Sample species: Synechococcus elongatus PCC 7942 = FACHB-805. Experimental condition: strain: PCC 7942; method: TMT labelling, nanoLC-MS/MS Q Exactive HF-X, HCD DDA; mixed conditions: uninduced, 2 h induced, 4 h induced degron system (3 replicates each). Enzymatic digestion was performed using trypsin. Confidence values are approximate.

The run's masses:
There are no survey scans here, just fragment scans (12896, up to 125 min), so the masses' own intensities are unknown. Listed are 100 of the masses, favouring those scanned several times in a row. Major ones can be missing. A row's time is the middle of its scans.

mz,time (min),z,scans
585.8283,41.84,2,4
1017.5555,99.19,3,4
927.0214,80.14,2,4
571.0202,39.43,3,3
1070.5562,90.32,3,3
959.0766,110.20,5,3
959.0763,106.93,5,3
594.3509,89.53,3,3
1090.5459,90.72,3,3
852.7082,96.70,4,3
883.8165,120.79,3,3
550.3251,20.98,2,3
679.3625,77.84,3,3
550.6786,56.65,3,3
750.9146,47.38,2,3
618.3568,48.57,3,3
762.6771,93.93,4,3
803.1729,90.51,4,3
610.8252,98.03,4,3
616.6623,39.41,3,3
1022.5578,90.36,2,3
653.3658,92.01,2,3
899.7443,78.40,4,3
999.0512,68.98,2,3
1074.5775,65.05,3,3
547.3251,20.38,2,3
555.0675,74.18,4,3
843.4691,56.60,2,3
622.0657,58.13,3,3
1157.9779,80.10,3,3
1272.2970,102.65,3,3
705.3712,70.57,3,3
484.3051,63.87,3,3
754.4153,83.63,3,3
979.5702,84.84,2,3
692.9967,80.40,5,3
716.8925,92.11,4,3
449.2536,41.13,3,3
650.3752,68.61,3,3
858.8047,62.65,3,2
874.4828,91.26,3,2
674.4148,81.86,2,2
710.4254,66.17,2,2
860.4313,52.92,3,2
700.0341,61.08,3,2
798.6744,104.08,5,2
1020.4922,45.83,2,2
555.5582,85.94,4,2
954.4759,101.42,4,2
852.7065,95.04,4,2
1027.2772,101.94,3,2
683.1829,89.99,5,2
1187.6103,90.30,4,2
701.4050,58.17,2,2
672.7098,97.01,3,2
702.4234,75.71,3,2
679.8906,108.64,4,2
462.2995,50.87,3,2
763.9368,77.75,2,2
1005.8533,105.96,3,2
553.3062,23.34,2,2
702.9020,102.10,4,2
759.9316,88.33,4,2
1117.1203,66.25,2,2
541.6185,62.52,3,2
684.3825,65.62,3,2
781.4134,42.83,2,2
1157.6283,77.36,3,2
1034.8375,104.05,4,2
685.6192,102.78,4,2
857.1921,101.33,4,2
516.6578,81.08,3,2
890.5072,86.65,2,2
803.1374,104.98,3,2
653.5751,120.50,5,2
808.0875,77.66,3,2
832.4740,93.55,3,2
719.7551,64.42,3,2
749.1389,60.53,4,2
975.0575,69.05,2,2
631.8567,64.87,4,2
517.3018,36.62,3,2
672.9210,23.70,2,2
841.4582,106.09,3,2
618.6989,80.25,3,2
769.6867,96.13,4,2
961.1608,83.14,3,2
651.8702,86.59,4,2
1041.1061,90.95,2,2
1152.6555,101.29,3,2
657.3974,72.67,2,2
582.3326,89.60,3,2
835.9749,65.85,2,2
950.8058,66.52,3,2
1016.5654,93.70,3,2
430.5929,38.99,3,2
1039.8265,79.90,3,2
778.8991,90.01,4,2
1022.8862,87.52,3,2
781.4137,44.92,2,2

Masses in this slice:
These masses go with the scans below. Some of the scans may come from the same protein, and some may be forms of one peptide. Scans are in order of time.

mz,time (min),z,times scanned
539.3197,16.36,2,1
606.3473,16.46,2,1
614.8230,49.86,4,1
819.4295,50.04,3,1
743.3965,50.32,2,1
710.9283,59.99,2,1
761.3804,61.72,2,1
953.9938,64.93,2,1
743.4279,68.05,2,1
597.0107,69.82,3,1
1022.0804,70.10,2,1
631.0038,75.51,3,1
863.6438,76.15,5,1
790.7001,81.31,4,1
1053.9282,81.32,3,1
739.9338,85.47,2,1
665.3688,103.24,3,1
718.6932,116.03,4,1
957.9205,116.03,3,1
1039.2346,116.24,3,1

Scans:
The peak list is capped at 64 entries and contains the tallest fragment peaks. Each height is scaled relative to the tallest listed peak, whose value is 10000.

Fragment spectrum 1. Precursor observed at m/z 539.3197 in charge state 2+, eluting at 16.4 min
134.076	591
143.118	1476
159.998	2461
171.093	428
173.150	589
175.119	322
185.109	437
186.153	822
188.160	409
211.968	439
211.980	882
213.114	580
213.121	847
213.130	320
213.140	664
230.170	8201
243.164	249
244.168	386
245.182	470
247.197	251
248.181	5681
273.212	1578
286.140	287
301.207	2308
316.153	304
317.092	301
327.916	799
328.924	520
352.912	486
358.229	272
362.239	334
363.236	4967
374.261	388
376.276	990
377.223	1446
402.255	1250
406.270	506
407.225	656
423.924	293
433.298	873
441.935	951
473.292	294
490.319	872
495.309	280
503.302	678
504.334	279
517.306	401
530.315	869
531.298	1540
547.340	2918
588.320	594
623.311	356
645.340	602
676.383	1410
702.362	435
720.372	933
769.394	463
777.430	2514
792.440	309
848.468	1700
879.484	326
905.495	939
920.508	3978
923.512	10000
Best hit: [+229.1629]-ATEGGGK[+229.1629], probability 0.99
Annotation: 230.170: whole tag; 273.212: a1+; 301.207: b1+; 374.261: a2+; 376.276: y1+; 402.255: b2+; 433.298: y2+; 473.292: y3-NH3+; 490.319: y3+; 503.302: a3+; 530.315: parent-H2O++; 531.298: b3+; 547.340: y4+; 588.320: b4+; 645.340: b5+; 676.383: y5+; 702.362: b6+; 777.430: y6+

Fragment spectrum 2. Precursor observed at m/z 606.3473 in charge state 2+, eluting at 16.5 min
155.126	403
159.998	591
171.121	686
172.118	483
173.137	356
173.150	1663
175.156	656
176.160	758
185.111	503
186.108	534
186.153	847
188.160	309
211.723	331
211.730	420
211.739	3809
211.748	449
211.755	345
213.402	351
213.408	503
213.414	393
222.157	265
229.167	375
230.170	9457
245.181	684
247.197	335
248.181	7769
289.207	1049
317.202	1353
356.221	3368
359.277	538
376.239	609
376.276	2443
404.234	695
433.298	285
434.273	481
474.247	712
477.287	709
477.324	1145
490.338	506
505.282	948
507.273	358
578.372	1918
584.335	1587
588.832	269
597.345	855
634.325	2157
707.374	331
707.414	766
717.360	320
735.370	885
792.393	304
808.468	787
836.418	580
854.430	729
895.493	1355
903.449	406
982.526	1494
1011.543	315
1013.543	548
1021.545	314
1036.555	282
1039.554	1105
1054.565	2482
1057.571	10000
Best hit: [+229.1629]-SSTETTK[+229.1629], probability 0.99
Annotation: 230.170: whole tag; 289.207: a1+; 317.202: b1+; 376.239: a2+; 376.276: y1+; 404.234: b2+; 477.287: a3+; 477.324: y2+; 505.282: b3+; 578.372: y3+; 597.345: parent-H2O++; 634.325: b4+; 707.374: a5+; 707.414: y4+; 717.360: b5-H2O+; 735.370: b5+; 808.468: y5+; 836.418: b6+; 895.493: y6+

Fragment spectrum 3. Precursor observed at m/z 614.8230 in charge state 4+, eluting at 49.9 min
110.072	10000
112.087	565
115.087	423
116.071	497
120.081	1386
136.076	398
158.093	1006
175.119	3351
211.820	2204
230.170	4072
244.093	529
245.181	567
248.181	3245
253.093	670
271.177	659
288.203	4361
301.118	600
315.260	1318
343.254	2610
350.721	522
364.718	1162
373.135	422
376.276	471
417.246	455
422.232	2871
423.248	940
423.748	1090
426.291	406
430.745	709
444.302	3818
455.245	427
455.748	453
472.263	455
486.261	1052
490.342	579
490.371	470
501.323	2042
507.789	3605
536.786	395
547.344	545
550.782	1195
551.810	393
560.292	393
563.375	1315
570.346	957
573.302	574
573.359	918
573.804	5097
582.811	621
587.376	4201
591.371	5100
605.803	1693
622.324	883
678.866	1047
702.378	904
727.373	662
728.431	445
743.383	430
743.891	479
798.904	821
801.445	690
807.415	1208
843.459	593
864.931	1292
Best hit: [+229.1629]-ITFHDQEINDGRVDAVELR, probability 0.99
Annotation: 110.072: imm(H); 112.087: imm(R-NH3); 120.081: imm(F); 158.093: y1-NH3+; 175.119: y1+; 230.170: whole tag; 244.093: int. DQ; 253.093: int. HD; 271.177: y2-NH3+; 288.203: y2+; 315.260: a1+; 343.254: b1+; 364.718: b4++; 373.135: int. DQE; 417.246: y3+; 422.232: b5++; 426.291: b2-H2O+; 444.302: b2+; 486.261: b6++; 507.789: y9++; 550.782: b7++; 563.375: a3+; 573.359: b3-H2O+; 591.371: b3+; 622.324: y11++; 678.866: y12++; 702.378: y6+; 728.431: b4+; 743.383: y13++; 743.891: y13++ M+1; 798.904: y14-NH3++; 801.445: y7+; 807.415: y14++; 843.459: b5+; 864.931: y15++

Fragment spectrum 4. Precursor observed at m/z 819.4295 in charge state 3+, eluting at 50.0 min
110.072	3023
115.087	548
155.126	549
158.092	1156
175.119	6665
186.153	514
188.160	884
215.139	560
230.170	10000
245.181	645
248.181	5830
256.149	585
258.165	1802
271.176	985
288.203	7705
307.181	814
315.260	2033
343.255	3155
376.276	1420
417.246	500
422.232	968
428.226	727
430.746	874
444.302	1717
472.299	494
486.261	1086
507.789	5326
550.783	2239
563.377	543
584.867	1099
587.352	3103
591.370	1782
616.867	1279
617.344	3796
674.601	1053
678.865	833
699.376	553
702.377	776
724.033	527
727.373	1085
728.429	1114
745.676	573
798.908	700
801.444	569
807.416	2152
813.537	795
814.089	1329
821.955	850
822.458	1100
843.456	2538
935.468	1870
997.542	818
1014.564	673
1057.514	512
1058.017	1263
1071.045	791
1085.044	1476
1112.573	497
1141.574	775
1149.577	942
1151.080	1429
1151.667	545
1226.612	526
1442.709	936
The same neutral mass as scan 3, in a different charge state and at about the same time. Recurring here: scan 3's y1+, y2+, y3+, y6+, y7+, y9++, y12++ and y14++.
Best hit: [+229.1629]-ITFHDQEINDGRVDAVELR, probability 0.99
Annotation: 110.072: imm(H); 158.092: y1-NH3+; 175.119: y1+; 230.170: whole tag; 271.176: y2-NH3+; 288.203: y2+; 315.260: a1+; 343.255: b1+; 417.246: y3+; 422.232: b5++; 428.226: int. DGRV; 444.302: b2+; 486.261: b6++; 507.789: y9++; 550.783: b7++; 563.377: a3+; 587.352: y5+; 591.370: b3+; 678.865: y12++; 702.377: y6+; 728.429: b4+; 798.908: y14-NH3++; 801.444: y7+; 807.416: y14++; 843.456: b5+; 935.468: b14++; 997.542: y9-NH3+; 1014.564: y9+; 1057.514: y18++; 1058.017: y18++ M+1; 1085.044: b17++; 1112.573: y10-NH3+; 1141.574: b18++; 1226.612: y11-NH3+; 1442.709: b10+

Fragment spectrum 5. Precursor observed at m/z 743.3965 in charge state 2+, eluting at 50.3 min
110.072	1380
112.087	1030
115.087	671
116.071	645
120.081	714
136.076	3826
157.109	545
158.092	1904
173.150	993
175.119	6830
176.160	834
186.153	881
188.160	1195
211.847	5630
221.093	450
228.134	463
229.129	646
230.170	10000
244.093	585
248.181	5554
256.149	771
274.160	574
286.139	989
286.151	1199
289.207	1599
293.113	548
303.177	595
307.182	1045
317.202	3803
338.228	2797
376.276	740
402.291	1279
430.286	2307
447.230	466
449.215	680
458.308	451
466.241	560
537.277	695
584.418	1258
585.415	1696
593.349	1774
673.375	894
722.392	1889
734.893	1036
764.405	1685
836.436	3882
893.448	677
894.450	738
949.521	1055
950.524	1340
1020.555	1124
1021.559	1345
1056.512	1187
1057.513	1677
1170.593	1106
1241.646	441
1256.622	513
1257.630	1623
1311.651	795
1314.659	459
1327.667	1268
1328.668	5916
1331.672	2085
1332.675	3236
Best hit: [+229.1629]-SIYENIAYGAR, probability 0.99
Annotation: 112.087: imm(R-NH3); 136.076: imm(Y); 157.109: y1-H2O+; 158.092: y1-NH3+; 175.119: y1+; 229.129: y2-NH3+; 230.170: whole tag; 286.151: y3-NH3+; 289.207: a1+; 303.177: y3+; 317.202: b1+; 402.291: a2+; 430.286: b2+; 447.230: y8++; 449.215: y4-NH3+; 466.241: y4+; 537.277: y5+; 593.349: b3+; 722.392: b4+; 764.405: y7+; 836.436: b5+; 893.448: y8+; 894.450: y8+ M+1; 949.521: b6+; 1020.555: b7+; 1021.559: b7+ M+1; 1056.512: y9+

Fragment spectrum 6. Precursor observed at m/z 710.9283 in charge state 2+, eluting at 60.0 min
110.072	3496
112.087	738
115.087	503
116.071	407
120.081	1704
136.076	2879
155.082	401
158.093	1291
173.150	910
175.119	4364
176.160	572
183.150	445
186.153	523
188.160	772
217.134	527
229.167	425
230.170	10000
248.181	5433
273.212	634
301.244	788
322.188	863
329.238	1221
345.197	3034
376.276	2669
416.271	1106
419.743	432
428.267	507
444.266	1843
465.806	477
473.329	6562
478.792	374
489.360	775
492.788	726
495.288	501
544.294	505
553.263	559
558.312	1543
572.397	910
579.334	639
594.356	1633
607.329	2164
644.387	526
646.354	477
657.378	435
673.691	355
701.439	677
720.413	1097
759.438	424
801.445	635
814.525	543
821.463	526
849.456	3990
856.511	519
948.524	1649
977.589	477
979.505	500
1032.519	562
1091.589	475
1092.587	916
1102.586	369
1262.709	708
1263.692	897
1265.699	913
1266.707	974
Best hit: [+229.1629]-DVYLEVPK[+229.1629], probability 0.99
Annotation: 136.076: imm(Y); 230.170: whole tag; 345.197: b1+; 376.276: y1+; 416.271: a2+; 444.266: b2+; 473.329: y2+; 572.397: y3+; 579.334: a3+; 607.329: b3+; 701.439: y4+; 720.413: b4+; 814.525: y5+; 821.463: a5+; 849.456: b5+; 948.524: b6+; 977.589: y6+

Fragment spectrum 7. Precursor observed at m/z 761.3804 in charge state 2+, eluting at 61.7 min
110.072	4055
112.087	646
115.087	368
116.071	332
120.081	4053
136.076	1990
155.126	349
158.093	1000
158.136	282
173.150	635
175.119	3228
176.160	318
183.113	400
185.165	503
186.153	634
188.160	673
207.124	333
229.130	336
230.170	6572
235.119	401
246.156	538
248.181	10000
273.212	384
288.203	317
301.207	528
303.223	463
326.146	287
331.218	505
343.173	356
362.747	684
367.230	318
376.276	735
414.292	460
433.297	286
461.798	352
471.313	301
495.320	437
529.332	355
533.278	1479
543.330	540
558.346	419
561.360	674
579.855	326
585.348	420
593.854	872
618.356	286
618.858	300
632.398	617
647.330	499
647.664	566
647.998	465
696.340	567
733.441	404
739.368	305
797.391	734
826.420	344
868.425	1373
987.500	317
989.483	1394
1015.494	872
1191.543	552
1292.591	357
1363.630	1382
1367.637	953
Best hit: [+229.1629]-TSDYTAFFNAR, probability 0.99
Annotation: 112.087: imm(R-NH3); 120.081: imm(F); 136.076: imm(Y); 158.093: y1-NH3+; 175.119: y1+; 229.130: y2-NH3+; 230.170: whole tag; 246.156: y2+; 303.223: a1+; 331.218: b1+; 343.173: y3-NH3+; 533.278: b3+; 696.340: b4+; 797.391: b5+; 826.420: y7+; 868.425: b6+; 987.500: a7+; 989.483: y8+; 1015.494: b7+; 1191.543: y10+

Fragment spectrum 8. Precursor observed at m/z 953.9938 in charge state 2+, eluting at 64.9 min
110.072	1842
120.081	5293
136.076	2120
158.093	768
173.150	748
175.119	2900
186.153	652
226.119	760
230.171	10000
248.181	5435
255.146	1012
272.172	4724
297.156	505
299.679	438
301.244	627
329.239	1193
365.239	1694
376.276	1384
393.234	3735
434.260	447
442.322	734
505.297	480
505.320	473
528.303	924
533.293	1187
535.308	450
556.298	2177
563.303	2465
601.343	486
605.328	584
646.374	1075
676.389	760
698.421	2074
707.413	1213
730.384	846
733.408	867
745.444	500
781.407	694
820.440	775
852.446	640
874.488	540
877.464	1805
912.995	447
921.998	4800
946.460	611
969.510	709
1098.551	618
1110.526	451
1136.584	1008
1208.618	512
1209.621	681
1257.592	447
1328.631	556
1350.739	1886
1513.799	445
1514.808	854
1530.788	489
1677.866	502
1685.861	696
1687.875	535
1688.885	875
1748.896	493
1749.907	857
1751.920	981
Best hit: [+229.1629]-M[+15.9949]GYLVEFDTTEK[+229.1629], probability 0.90
Annotation: 120.081: imm(F); 136.076: imm(Y); 230.171: whole tag; 376.276: y1+; 505.320: y2+; 533.293: b3-CH4SO+; 646.374: b4-CH4SO+; 707.413: y4+; 745.444: b5-CH4SO+; 874.488: b6-CH4SO+; 921.998: parent-CH4SO++; 969.510: y6+; 1098.551: y7+; 1136.584: b8-CH4SO+; 1530.788: y11+
Likely also present: [+229.1629]-YYPQAQIDVVVEPR (2+, m/z 953.52): 175.119: y1+; 272.172: y2+; 556.298: b2+; 698.421: y6+; 781.407: b4+; 852.446: b5+; 1208.618: b8+; 1350.739: y12+; 1513.799: y13+

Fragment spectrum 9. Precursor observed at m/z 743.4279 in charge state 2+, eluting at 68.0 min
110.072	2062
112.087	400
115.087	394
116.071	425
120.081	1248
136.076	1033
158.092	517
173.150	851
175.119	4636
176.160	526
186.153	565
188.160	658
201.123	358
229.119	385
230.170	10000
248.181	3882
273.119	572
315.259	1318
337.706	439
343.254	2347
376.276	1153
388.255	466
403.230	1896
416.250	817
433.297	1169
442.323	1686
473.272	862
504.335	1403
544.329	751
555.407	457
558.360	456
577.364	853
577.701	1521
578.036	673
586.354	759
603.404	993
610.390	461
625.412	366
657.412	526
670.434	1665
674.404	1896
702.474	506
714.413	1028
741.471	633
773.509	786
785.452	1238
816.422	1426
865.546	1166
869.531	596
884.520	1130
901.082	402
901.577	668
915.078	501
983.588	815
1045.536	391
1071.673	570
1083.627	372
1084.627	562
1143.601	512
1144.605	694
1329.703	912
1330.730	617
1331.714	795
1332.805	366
Best hit: [+229.1629]-LVIDAQVDLDR, probability 0.99
Annotation: 112.087: imm(R-NH3); 158.092: y1-NH3+; 175.119: y1+; 230.170: whole tag; 273.119: y2-NH3+; 315.259: a1+; 343.254: b1+; 403.230: y3+; 442.323: b2+; 555.407: b3+; 670.434: b4+; 741.471: b5+; 816.422: y7+; 869.531: b6+; 1083.627: b8+; 1143.601: y10+; 1144.605: y10+ M+1
Likely also present: [+229.1629]-WGLQAVVAGK[+229.1629] (2+, m/z 743.96): 376.276: y1+; 433.297: y2+; 473.272: b2+; 504.335: y3+; 586.354: b3+; 603.404: y4+; 702.474: y5+; 714.413: b4+; 773.509: y6+; 785.452: b5+; 884.520: b6+; 983.588: b7+; 1071.673: y9+

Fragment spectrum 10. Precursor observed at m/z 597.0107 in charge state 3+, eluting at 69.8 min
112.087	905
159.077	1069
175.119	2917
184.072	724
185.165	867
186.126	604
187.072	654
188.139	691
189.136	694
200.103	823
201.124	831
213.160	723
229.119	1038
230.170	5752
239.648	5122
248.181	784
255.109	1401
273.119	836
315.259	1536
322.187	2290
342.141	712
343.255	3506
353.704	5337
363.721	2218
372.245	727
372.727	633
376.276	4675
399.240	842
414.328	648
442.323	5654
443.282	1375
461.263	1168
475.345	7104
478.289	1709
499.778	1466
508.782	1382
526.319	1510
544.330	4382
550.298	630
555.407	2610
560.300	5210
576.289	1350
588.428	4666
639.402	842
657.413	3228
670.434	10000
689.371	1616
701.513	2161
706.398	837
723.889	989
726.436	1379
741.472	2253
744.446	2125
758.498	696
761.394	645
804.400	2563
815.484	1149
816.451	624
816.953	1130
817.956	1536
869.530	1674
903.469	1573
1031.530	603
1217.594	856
Relative to scan 9, this peptide measures about 303.17 Da heavier. Recurring here: scan 9's b1+, b2+, b3+, b4+, b5+, b6+ and y1+. Shifted by that mass: that scan's y3+ to 706.398 (y5+ here).
Best hit: [+229.1629]-LVIDAQVDLDRFR, probability 0.99
Annotation: 112.087: imm(R-NH3); 159.077: int. DA-CO; 175.119: y1+; 185.165: int. VI-CO; 187.072: int. DA; 200.103: int. AQ; 201.124: int. ID-CO; 213.160: int. VI; 229.119: int. ID; 230.170: whole tag; 239.648: y3++; 315.259: a1+; 322.187: y2+; 343.255: b1+; 353.704: y5++; 414.328: a2+; 442.323: b2+; 461.263: y3-NH3+; 478.289: y3+; 555.407: b3+; 560.300: y9++; 576.289: y4-NH3+; 670.434: b4+; 689.371: y5-NH3+; 706.398: y5+; 723.889: y12++; 741.472: b5+; 804.400: y6-NH3+; 869.530: b6+; 903.469: y7-NH3+; 1031.530: y8-NH3+; 1217.594: y10-NH3+
Likely also present: [+229.1629]-AAATISANSALIVK[+229.1629] (3+, m/z 596.70): 372.245: b2+; 376.276: y1+; 443.282: b3+; 475.345: y2+; 544.330: b4+; 588.428: y3+; 657.413: b5+; 701.513: y4+; 744.446: b6+; 815.484: b7+

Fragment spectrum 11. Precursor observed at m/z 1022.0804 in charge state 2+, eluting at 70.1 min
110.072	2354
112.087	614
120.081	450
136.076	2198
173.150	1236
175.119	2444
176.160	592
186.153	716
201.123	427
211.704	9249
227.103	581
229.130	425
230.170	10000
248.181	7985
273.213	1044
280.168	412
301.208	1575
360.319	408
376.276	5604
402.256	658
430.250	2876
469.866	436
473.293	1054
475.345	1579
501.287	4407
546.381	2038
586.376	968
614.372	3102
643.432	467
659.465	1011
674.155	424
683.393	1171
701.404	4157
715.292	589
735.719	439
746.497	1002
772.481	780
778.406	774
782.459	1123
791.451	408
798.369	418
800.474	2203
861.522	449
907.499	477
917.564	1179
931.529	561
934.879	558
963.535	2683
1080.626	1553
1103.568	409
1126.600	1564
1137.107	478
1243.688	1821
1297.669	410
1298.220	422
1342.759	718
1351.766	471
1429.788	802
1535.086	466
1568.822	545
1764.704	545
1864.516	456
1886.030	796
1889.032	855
Best hit: [+229.1629]-AEALSVYYGNSLAVK[+229.1629], probability 0.99
Annotation: 136.076: imm(Y); 201.123: int. LS; 230.170: whole tag; 273.213: a1+; 301.208: b1+; 376.276: y1+; 402.256: a2+; 430.250: b2+; 473.293: a3+; 475.345: y2+; 501.287: b3+; 546.381: y3+; 586.376: a4+; 614.372: b4+; 659.465: y4+; 683.393: b5-H2O+; 701.404: b5+; 746.497: y5+; 772.481: a6+; 782.459: b6-H2O+; 800.474: b6+; 917.564: y7+; 963.535: b7+; 1080.626: y8+; 1126.600: b8+; 1243.688: y9+; 1297.669: b10+; 1342.759: y10+; 1429.788: y11+; 1568.822: b13+

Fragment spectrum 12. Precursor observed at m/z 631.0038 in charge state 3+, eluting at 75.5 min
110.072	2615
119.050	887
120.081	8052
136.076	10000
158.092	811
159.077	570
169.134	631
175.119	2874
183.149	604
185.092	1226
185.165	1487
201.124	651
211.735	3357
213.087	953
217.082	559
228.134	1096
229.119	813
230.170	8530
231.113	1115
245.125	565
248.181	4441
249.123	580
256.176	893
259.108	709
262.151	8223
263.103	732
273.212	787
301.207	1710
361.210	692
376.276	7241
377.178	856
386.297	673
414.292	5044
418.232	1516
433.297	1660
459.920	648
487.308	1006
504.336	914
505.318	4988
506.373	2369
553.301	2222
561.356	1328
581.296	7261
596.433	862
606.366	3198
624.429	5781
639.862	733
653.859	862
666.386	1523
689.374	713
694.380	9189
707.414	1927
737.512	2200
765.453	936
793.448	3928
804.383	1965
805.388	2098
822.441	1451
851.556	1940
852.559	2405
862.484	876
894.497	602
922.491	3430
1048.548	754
Compared with scan 8, this peptide measures about 15.98 Da lighter. Shared peaks include that scan's y1+, y2+ and y4+.
Best hit: [+229.1629]-MGYLVEFDTTEK[+229.1629], probability 0.99
Annotation: 120.081: imm(F); 136.076: imm(Y); 201.124: int. VE-CO; 217.082: int. DT; 229.119: int. VE; 230.170: whole tag; 263.103: int. FD; 361.210: b1+; 376.276: y1+; 418.232: b2+; 487.308: y2-H2O+; 505.318: y2+; 553.301: a3+; 581.296: b3+; 606.366: y3+; 666.386: a4+; 694.380: b4+; 707.414: y4+; 765.453: a5+; 793.448: b5+; 822.441: y5+; 894.497: a6+; 922.491: b6+

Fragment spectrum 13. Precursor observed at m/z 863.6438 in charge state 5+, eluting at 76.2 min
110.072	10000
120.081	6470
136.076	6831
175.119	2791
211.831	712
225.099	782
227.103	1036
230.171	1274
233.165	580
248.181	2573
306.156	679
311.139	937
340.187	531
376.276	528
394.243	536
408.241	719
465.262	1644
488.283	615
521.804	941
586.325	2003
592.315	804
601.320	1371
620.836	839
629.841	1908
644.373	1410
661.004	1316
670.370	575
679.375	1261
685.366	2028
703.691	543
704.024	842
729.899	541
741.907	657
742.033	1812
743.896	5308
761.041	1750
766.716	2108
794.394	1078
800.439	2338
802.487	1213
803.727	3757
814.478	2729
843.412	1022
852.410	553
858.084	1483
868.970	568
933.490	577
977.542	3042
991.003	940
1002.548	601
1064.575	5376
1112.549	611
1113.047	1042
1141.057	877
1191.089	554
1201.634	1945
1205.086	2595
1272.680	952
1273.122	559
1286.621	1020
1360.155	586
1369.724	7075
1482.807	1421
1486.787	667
Best hit: [+229.1629]-RFNPANLESVELHEDQDGQYFILPAHSYGLGVALER, probability 0.99
Annotation: 110.072: imm(H); 120.081: imm(F); 136.076: imm(Y); 175.119: y1+; 225.099: int. HS; 230.171: whole tag; 306.156: int. PAH; 311.139: int. YF; 408.241: b5++; 465.262: b6++; 488.283: y4+; 521.804: b7++; 586.325: b8++; 592.315: y11-H2O++; 601.320: y11++; 620.836: b9-H2O++; 629.841: b9++; 644.373: y6+; 661.004: b15+++; 670.370: b10-H2O++; 679.375: b10++; 685.366: y13++; 703.691: b16+++; 704.024: b16+++ M+1; 741.907: y14++; 742.033: b17+++; 743.896: b11++; 761.041: b18+++; 800.439: b12++; 803.727: b19+++; 814.478: y8+; 858.084: b20+++; 868.970: b13++; 933.490: b14++; 977.542: y9+; 991.003: b15++; 1064.575: y10+; 1112.549: b17++; 1113.047: b17++ M+1; 1141.057: b18++; 1201.634: y11+; 1205.086: b19++; 1272.680: y12+; 1286.621: b20++; 1360.155: b21++; 1369.724: y13+; 1482.807: y14+; 1486.787: b11+

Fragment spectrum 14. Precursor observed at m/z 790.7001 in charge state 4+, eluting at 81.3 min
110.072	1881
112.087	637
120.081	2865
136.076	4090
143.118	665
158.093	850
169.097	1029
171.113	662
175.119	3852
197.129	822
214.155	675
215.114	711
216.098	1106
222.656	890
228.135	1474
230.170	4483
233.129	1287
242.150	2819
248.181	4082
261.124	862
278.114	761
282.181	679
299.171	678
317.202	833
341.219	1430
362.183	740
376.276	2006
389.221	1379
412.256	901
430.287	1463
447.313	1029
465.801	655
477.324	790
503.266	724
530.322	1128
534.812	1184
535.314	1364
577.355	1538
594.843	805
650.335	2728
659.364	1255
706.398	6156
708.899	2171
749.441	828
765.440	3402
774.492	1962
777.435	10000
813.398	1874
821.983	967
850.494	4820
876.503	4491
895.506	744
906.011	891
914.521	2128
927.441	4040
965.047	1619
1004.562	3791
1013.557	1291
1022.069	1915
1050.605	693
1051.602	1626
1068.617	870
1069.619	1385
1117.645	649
Best hit: [+229.1629]-SIFEAVQINTQGILVEEERPTVTK[+229.1629], probability 0.99
Annotation: 112.087: imm(R-NH3); 120.081: imm(F); 143.118: int. AV-CO; 171.113: int. AV; 214.155: int. QI-CO; 216.098: int. NT; 228.135: int. VQ; 230.170: whole tag; 242.150: int. QI; 299.171: int. AVQ; 317.202: b1+; 341.219: int. VQI; 376.276: y1+; 412.256: int. AVQI; 430.287: b2+; 465.801: y6++; 477.324: y2+; 530.322: y7++; 577.355: b3+; 594.843: y8++; 659.364: y9++; 706.398: b4+; 708.899: y10++; 749.441: a5+; 765.440: y11++; 774.492: y5+; 777.435: b5+; 821.983: y12++; 850.494: y13++; 876.503: b6+; 906.011: y14-NH3++; 914.521: y14++; 965.047: y15++; 1004.562: b7+; 1013.557: y16-NH3++; 1022.069: y16++; 1117.645: b8+

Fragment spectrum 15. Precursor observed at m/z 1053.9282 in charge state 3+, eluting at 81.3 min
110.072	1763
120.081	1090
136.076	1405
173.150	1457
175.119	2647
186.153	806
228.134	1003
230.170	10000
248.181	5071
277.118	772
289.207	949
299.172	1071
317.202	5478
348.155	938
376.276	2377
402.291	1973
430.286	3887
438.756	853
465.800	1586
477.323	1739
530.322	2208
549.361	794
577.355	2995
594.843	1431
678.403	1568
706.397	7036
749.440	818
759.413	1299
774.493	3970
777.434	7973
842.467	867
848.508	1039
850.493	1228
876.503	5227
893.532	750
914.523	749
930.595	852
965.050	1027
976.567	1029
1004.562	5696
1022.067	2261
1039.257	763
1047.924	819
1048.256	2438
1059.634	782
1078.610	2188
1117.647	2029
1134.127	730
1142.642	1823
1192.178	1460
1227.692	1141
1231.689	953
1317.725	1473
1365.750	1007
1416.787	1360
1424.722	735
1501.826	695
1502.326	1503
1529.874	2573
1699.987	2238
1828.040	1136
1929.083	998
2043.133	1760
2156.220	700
Same neutral mass as scan 14, in a different charge state and at about the same time. Shared peaks include scan 14's y5+, y6++, y7++, y8++, y13++, y14++, y15++ and y16++.
Best hit: [+229.1629]-SIFEAVQINTQGILVEEERPTVTK[+229.1629], probability 0.99
Annotation: 120.081: imm(F); 228.134: int. VQ; 230.170: whole tag; 277.118: int. FE; 289.207: a1+; 299.172: int. AVQ; 317.202: b1+; 348.155: int. FEA; 376.276: y1+; 402.291: a2+; 430.286: b2+; 465.800: y6++; 477.323: y2+; 530.322: y7++; 549.361: a3+; 577.355: b3+; 594.843: y8++; 678.403: a4+; 706.397: b4+; 749.440: a5+; 774.493: y5+; 777.434: b5+; 848.508: a6+; 850.493: y13++; 876.503: b6+; 914.523: y14++; 930.595: y6+; 965.050: y15++; 976.567: a7+; 1004.562: b7+; 1022.067: y16++; 1047.924: parent-H2O+++; 1048.256: parent-NH3+++; 1059.634: y7+; 1078.610: y17++; 1117.647: b8+; 1134.127: y18-NH3++; 1142.642: y18++; 1192.178: y19++; 1227.692: y20++; 1231.689: b9+; 1317.725: y9+; 1365.750: y22++; 1416.787: y10+; 1529.874: y11+; 1699.987: y13+; 1828.040: y14+; 1929.083: y15+; 2043.133: y16+; 2156.220: y17+

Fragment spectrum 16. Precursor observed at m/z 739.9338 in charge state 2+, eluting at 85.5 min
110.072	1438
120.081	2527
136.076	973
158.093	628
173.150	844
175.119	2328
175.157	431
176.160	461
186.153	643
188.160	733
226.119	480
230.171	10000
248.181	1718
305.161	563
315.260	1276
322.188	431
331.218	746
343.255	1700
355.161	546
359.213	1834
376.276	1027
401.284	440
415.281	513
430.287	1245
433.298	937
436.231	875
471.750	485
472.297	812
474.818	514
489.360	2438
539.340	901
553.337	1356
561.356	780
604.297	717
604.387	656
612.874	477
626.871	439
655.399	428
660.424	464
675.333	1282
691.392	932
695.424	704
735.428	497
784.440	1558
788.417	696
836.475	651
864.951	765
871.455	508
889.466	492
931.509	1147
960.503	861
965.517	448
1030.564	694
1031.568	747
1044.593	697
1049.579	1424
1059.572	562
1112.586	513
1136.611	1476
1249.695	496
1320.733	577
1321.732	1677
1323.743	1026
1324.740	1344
Best hit: [+229.1629]-LSPQEFLIFR, probability 0.99
Annotation: 120.081: imm(F); 158.093: y1-NH3+; 175.119: y1+; 230.171: whole tag; 305.161: y2-NH3+; 315.260: a1+; 322.188: y2+; 343.255: b1+; 355.161: int. PQE; 430.287: b2+; 655.399: b4+; 695.424: y5+; 784.440: b5+; 931.509: b6+; 1031.568: y8-H2O+; 1044.593: b7+; 1049.579: y8+; 1136.611: y9+

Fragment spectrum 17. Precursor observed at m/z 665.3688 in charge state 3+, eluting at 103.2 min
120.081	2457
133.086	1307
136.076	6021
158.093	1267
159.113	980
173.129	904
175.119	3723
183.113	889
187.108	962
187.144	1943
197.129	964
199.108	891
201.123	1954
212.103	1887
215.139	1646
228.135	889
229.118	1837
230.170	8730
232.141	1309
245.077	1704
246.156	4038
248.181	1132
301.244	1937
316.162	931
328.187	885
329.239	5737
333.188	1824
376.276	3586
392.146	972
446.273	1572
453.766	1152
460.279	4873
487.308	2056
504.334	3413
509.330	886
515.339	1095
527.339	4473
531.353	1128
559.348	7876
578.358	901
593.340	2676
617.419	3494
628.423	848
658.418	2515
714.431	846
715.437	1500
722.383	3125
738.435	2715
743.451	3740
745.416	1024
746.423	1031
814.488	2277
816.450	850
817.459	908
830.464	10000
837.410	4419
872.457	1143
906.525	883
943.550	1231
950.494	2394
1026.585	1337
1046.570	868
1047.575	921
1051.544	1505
Best hit: [+229.1629]-VMVVGDLTLDEFLTGR, probability 0.99
Annotation: 120.081: imm(F); 158.093: y1-NH3+; 175.119: y1+; 187.144: int. LT-CO; 197.129: int. LT-H2O; 201.123: int. DL-CO; 215.139: int. LT; 229.118: int. DL; 230.170: whole tag; 232.141: y2+; 245.077: int. DE; 301.244: a1+; 316.162: y3-NH3+; 329.239: b1+; 333.188: y3+; 392.146: int. DEF; 446.273: y4+; 460.279: b2+; 531.353: a3+; 559.348: b3+; 593.340: y5+; 658.418: b4+; 715.437: b5+; 722.383: y6+; 830.464: b6+; 837.410: y7+; 943.550: b7+; 950.494: y8+; 1026.585: b8-H2O+; 1051.544: y9+

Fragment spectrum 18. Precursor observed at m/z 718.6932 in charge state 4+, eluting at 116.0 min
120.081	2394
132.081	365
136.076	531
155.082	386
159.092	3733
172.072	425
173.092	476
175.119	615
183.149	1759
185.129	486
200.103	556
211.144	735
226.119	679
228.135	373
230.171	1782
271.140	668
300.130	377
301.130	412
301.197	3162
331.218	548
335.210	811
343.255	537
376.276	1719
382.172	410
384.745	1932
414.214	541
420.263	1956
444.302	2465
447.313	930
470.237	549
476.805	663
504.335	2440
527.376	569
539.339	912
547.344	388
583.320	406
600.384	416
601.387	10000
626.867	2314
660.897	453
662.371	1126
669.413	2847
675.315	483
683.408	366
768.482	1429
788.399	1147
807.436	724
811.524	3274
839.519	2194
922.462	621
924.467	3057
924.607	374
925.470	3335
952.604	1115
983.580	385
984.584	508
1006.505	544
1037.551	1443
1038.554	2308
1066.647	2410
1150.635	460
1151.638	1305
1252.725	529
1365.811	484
Best hit: [+229.1629]-TIPQVALNWLIAQGNVIPIPGAK[+229.1629], probability 0.90
Annotation: 155.082: int. PG; 159.092: imm(W); 172.072: int. GN; 183.149: int. IP-CO; 185.129: int. AL; 200.103: int. AQ; 211.144: int. IP; 226.119: int. PQ; 228.135: int. QV; 230.171: whole tag; 271.140: int. GNV; 300.130: int. QGN; 301.130: int. NW; 301.197: y4++; 331.218: b1+; 376.276: y1+; 414.214: int. LNW; 444.302: b2+; 447.313: y2+; 504.335: y3+; 601.387: y4+; 669.413: b4+; 768.482: b5+; 811.524: y6+; 839.519: b6+; 924.607: y7+; 952.604: b7+; 1066.647: b8+; 1252.725: b9+; 1365.811: b10+

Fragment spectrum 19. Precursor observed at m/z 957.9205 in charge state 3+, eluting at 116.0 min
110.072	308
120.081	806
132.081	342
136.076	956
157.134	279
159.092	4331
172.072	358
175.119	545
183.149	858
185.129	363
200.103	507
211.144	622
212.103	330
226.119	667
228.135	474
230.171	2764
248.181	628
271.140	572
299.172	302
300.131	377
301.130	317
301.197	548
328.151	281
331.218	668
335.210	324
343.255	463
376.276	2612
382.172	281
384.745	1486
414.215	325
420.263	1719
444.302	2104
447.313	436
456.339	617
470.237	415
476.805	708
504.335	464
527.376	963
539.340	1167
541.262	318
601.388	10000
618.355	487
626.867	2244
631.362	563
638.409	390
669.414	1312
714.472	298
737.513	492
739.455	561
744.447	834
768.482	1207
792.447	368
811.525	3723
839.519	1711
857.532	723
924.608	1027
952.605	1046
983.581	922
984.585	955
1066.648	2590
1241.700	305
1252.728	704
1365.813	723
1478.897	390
The same neutral mass as scan 18, in a different charge state and at about the same time. Shared peaks include that scan's b10+, y1+, y2+, y3+, y4+, y4++, y6+ and y7+.
Best hit: [+229.1629]-TIPQVALNWLIAQGNVIPIPGAK[+229.1629], probability 0.90
Annotation: 157.134: int. AL-CO; 159.092: imm(W); 172.072: int. GN; 183.149: int. IP-CO; 185.129: int. AL; 200.103: int. AQ; 211.144: int. IP; 226.119: int. PQ; 228.135: int. QV; 230.171: whole tag; 271.140: int. GNV; 299.172: int. QVA; 300.131: int. QGN; 301.130: int. NW; 301.197: y4++; 331.218: b1+; 376.276: y1+; 414.215: int. LNW; 444.302: b2+; 447.313: y2+; 504.335: y3+; 601.388: y4+; 669.414: b4+; 714.472: y5+; 768.482: b5+; 811.525: y6+; 839.519: b6+; 924.608: y7+; 952.605: b7+; 1066.648: b8+; 1252.728: b9+; 1365.813: b10+; 1478.897: b11+

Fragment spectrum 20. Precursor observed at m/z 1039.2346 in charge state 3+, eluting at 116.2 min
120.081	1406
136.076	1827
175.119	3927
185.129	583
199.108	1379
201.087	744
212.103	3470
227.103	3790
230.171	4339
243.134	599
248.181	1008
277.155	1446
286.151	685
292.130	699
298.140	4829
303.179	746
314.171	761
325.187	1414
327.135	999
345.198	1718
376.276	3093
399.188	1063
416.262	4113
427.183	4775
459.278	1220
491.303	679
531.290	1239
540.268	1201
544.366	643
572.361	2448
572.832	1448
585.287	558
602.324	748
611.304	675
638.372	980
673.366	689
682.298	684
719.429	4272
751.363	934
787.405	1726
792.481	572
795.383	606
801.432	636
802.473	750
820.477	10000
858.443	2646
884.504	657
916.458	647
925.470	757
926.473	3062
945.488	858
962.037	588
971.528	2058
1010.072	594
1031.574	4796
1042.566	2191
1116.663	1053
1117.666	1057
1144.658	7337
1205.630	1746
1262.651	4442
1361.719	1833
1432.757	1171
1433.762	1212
Best hit: [+229.1629]-GATLFTPNLPEAELAVGYAIANAADLQR, probability 0.90
Annotation: 120.081: imm(F); 136.076: imm(Y); 175.119: y1+; 185.129: int. LA; 199.108: int. TP; 201.087: int. EA; 212.103: int. PN; 227.103: int. PE; 230.171: whole tag; 243.134: int. EL; 286.151: y2-NH3+; 292.130: int. GYA; 298.140: int. PEA; 303.179: y2+; 314.171: int. AEL; 325.187: int. PNL; 416.262: y3+; 427.183: int. PEAE; 459.278: b3+; 531.290: y4+; 540.268: int. PEAEL; 544.366: a4+; 572.361: b4+; 602.324: y5+; 611.304: int. PEAELA; 673.366: y6+; 719.429: b5+; 787.405: y7+; 792.481: a6+; 802.473: b6-H2O+; 820.477: b6+; 858.443: y8+; 971.528: y9+; 1031.574: b8+; 1042.566: y10+; 1116.663: a9+; 1117.666: a9+ M+1; 1144.658: b9+; 1205.630: y11+; 1262.651: y12+; 1361.719: y13+; 1432.757: y14+; 1433.762: y14+ M+1

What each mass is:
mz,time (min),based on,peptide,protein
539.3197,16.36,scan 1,[+229.1629]-ATEGGGK[+229.1629],pstB
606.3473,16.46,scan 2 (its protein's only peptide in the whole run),[+229.1629]-SSTETTK[+229.1629],Beta-Ig-H3/fasciclin (Q31MT3) (rests on one peptide)
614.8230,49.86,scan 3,[+229.1629]-ITFHDQEINDGRVDAVELR,pstB
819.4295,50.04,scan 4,[+229.1629]-ITFHDQEINDGRVDAVELR,pstB
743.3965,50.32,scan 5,[+229.1629]-SIYENIAYGAR,pstB
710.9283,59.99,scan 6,[+229.1629]-DVYLEVPK[+229.1629],pstB
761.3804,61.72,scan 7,[+229.1629]-TSDYTAFFNAR,pstB
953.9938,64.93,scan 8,[+229.1629]-M[+15.9949]GYLVEFDTTEK[+229.1629],pstB
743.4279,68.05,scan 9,[+229.1629]-LVIDAQVDLDR,"RfaE bifunctional protein, domain I (Q31KQ0)"
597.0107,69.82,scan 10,[+229.1629]-LVIDAQVDLDRFR,"RfaE bifunctional protein, domain I (Q31KQ0)"
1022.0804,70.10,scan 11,[+229.1629]-AEALSVYYGNSLAVK[+229.1629],pstB
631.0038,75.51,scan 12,[+229.1629]-MGYLVEFDTTEK[+229.1629],pstB
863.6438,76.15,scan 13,[+229.1629]-RFNPANLESVELHEDQDGQYFILPAHSYGLGVALER,Deoxycytidine triphosphate deaminase (Q31LY9)
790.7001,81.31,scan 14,[+229.1629]-SIFEAVQINTQGILVEEERPTVTK[+229.1629],"RfaE bifunctional protein, domain I (Q31KQ0)"
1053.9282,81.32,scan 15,[+229.1629]-SIFEAVQINTQGILVEEERPTVTK[+229.1629],"RfaE bifunctional protein, domain I (Q31KQ0)"
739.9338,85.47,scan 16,[+229.1629]-LSPQEFLIFR,Deoxycytidine triphosphate deaminase (Q31LY9)
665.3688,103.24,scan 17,[+229.1629]-VMVVGDLTLDEFLTGR,"RfaE bifunctional protein, domain I (Q31KQ0)"
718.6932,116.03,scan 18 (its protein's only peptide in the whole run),[+229.1629]-TIPQVALNWLIAQGNVIPIPGAK[+229.1629],NADP-dependent oxidoreductase domain-containing protein (Q31SB1) (rests on one peptide)
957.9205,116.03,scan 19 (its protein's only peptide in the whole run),[+229.1629]-TIPQVALNWLIAQGNVIPIPGAK[+229.1629],NADP-dependent oxidoreductase domain-containing protein (Q31SB1) (rests on one peptide)
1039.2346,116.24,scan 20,[+229.1629]-GATLFTPNLPEAELAVGYAIANAADLQR,"RfaE bifunctional protein, domain I (Q31KQ0)"

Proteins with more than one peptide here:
- Scans 1, 3, 4, 5, 6, 7, 8, 11 and 12: 7 peptides of Phosphate import ATP-binding protein PstB (pstB, Q31KE8). These scans cover residues 13-35, 72-90, 106-116 and 216-245 of its 264 residues.
- Scans 9, 10, 14, 15, 17 and 20: 5 peptides of RfaE bifunctional protein, domain I (Synpcc7942_2339, Q31KQ0). These scans cover residues 30-45, 101-124 and 196-236 of its 344 residues.
- Scans 13 and 16: 2 peptides of Deoxycytidine triphosphate deaminase (Synpcc7942_1900, Q31LY9). These scans cover residues 47-56 and 67-102 of its 193 residues.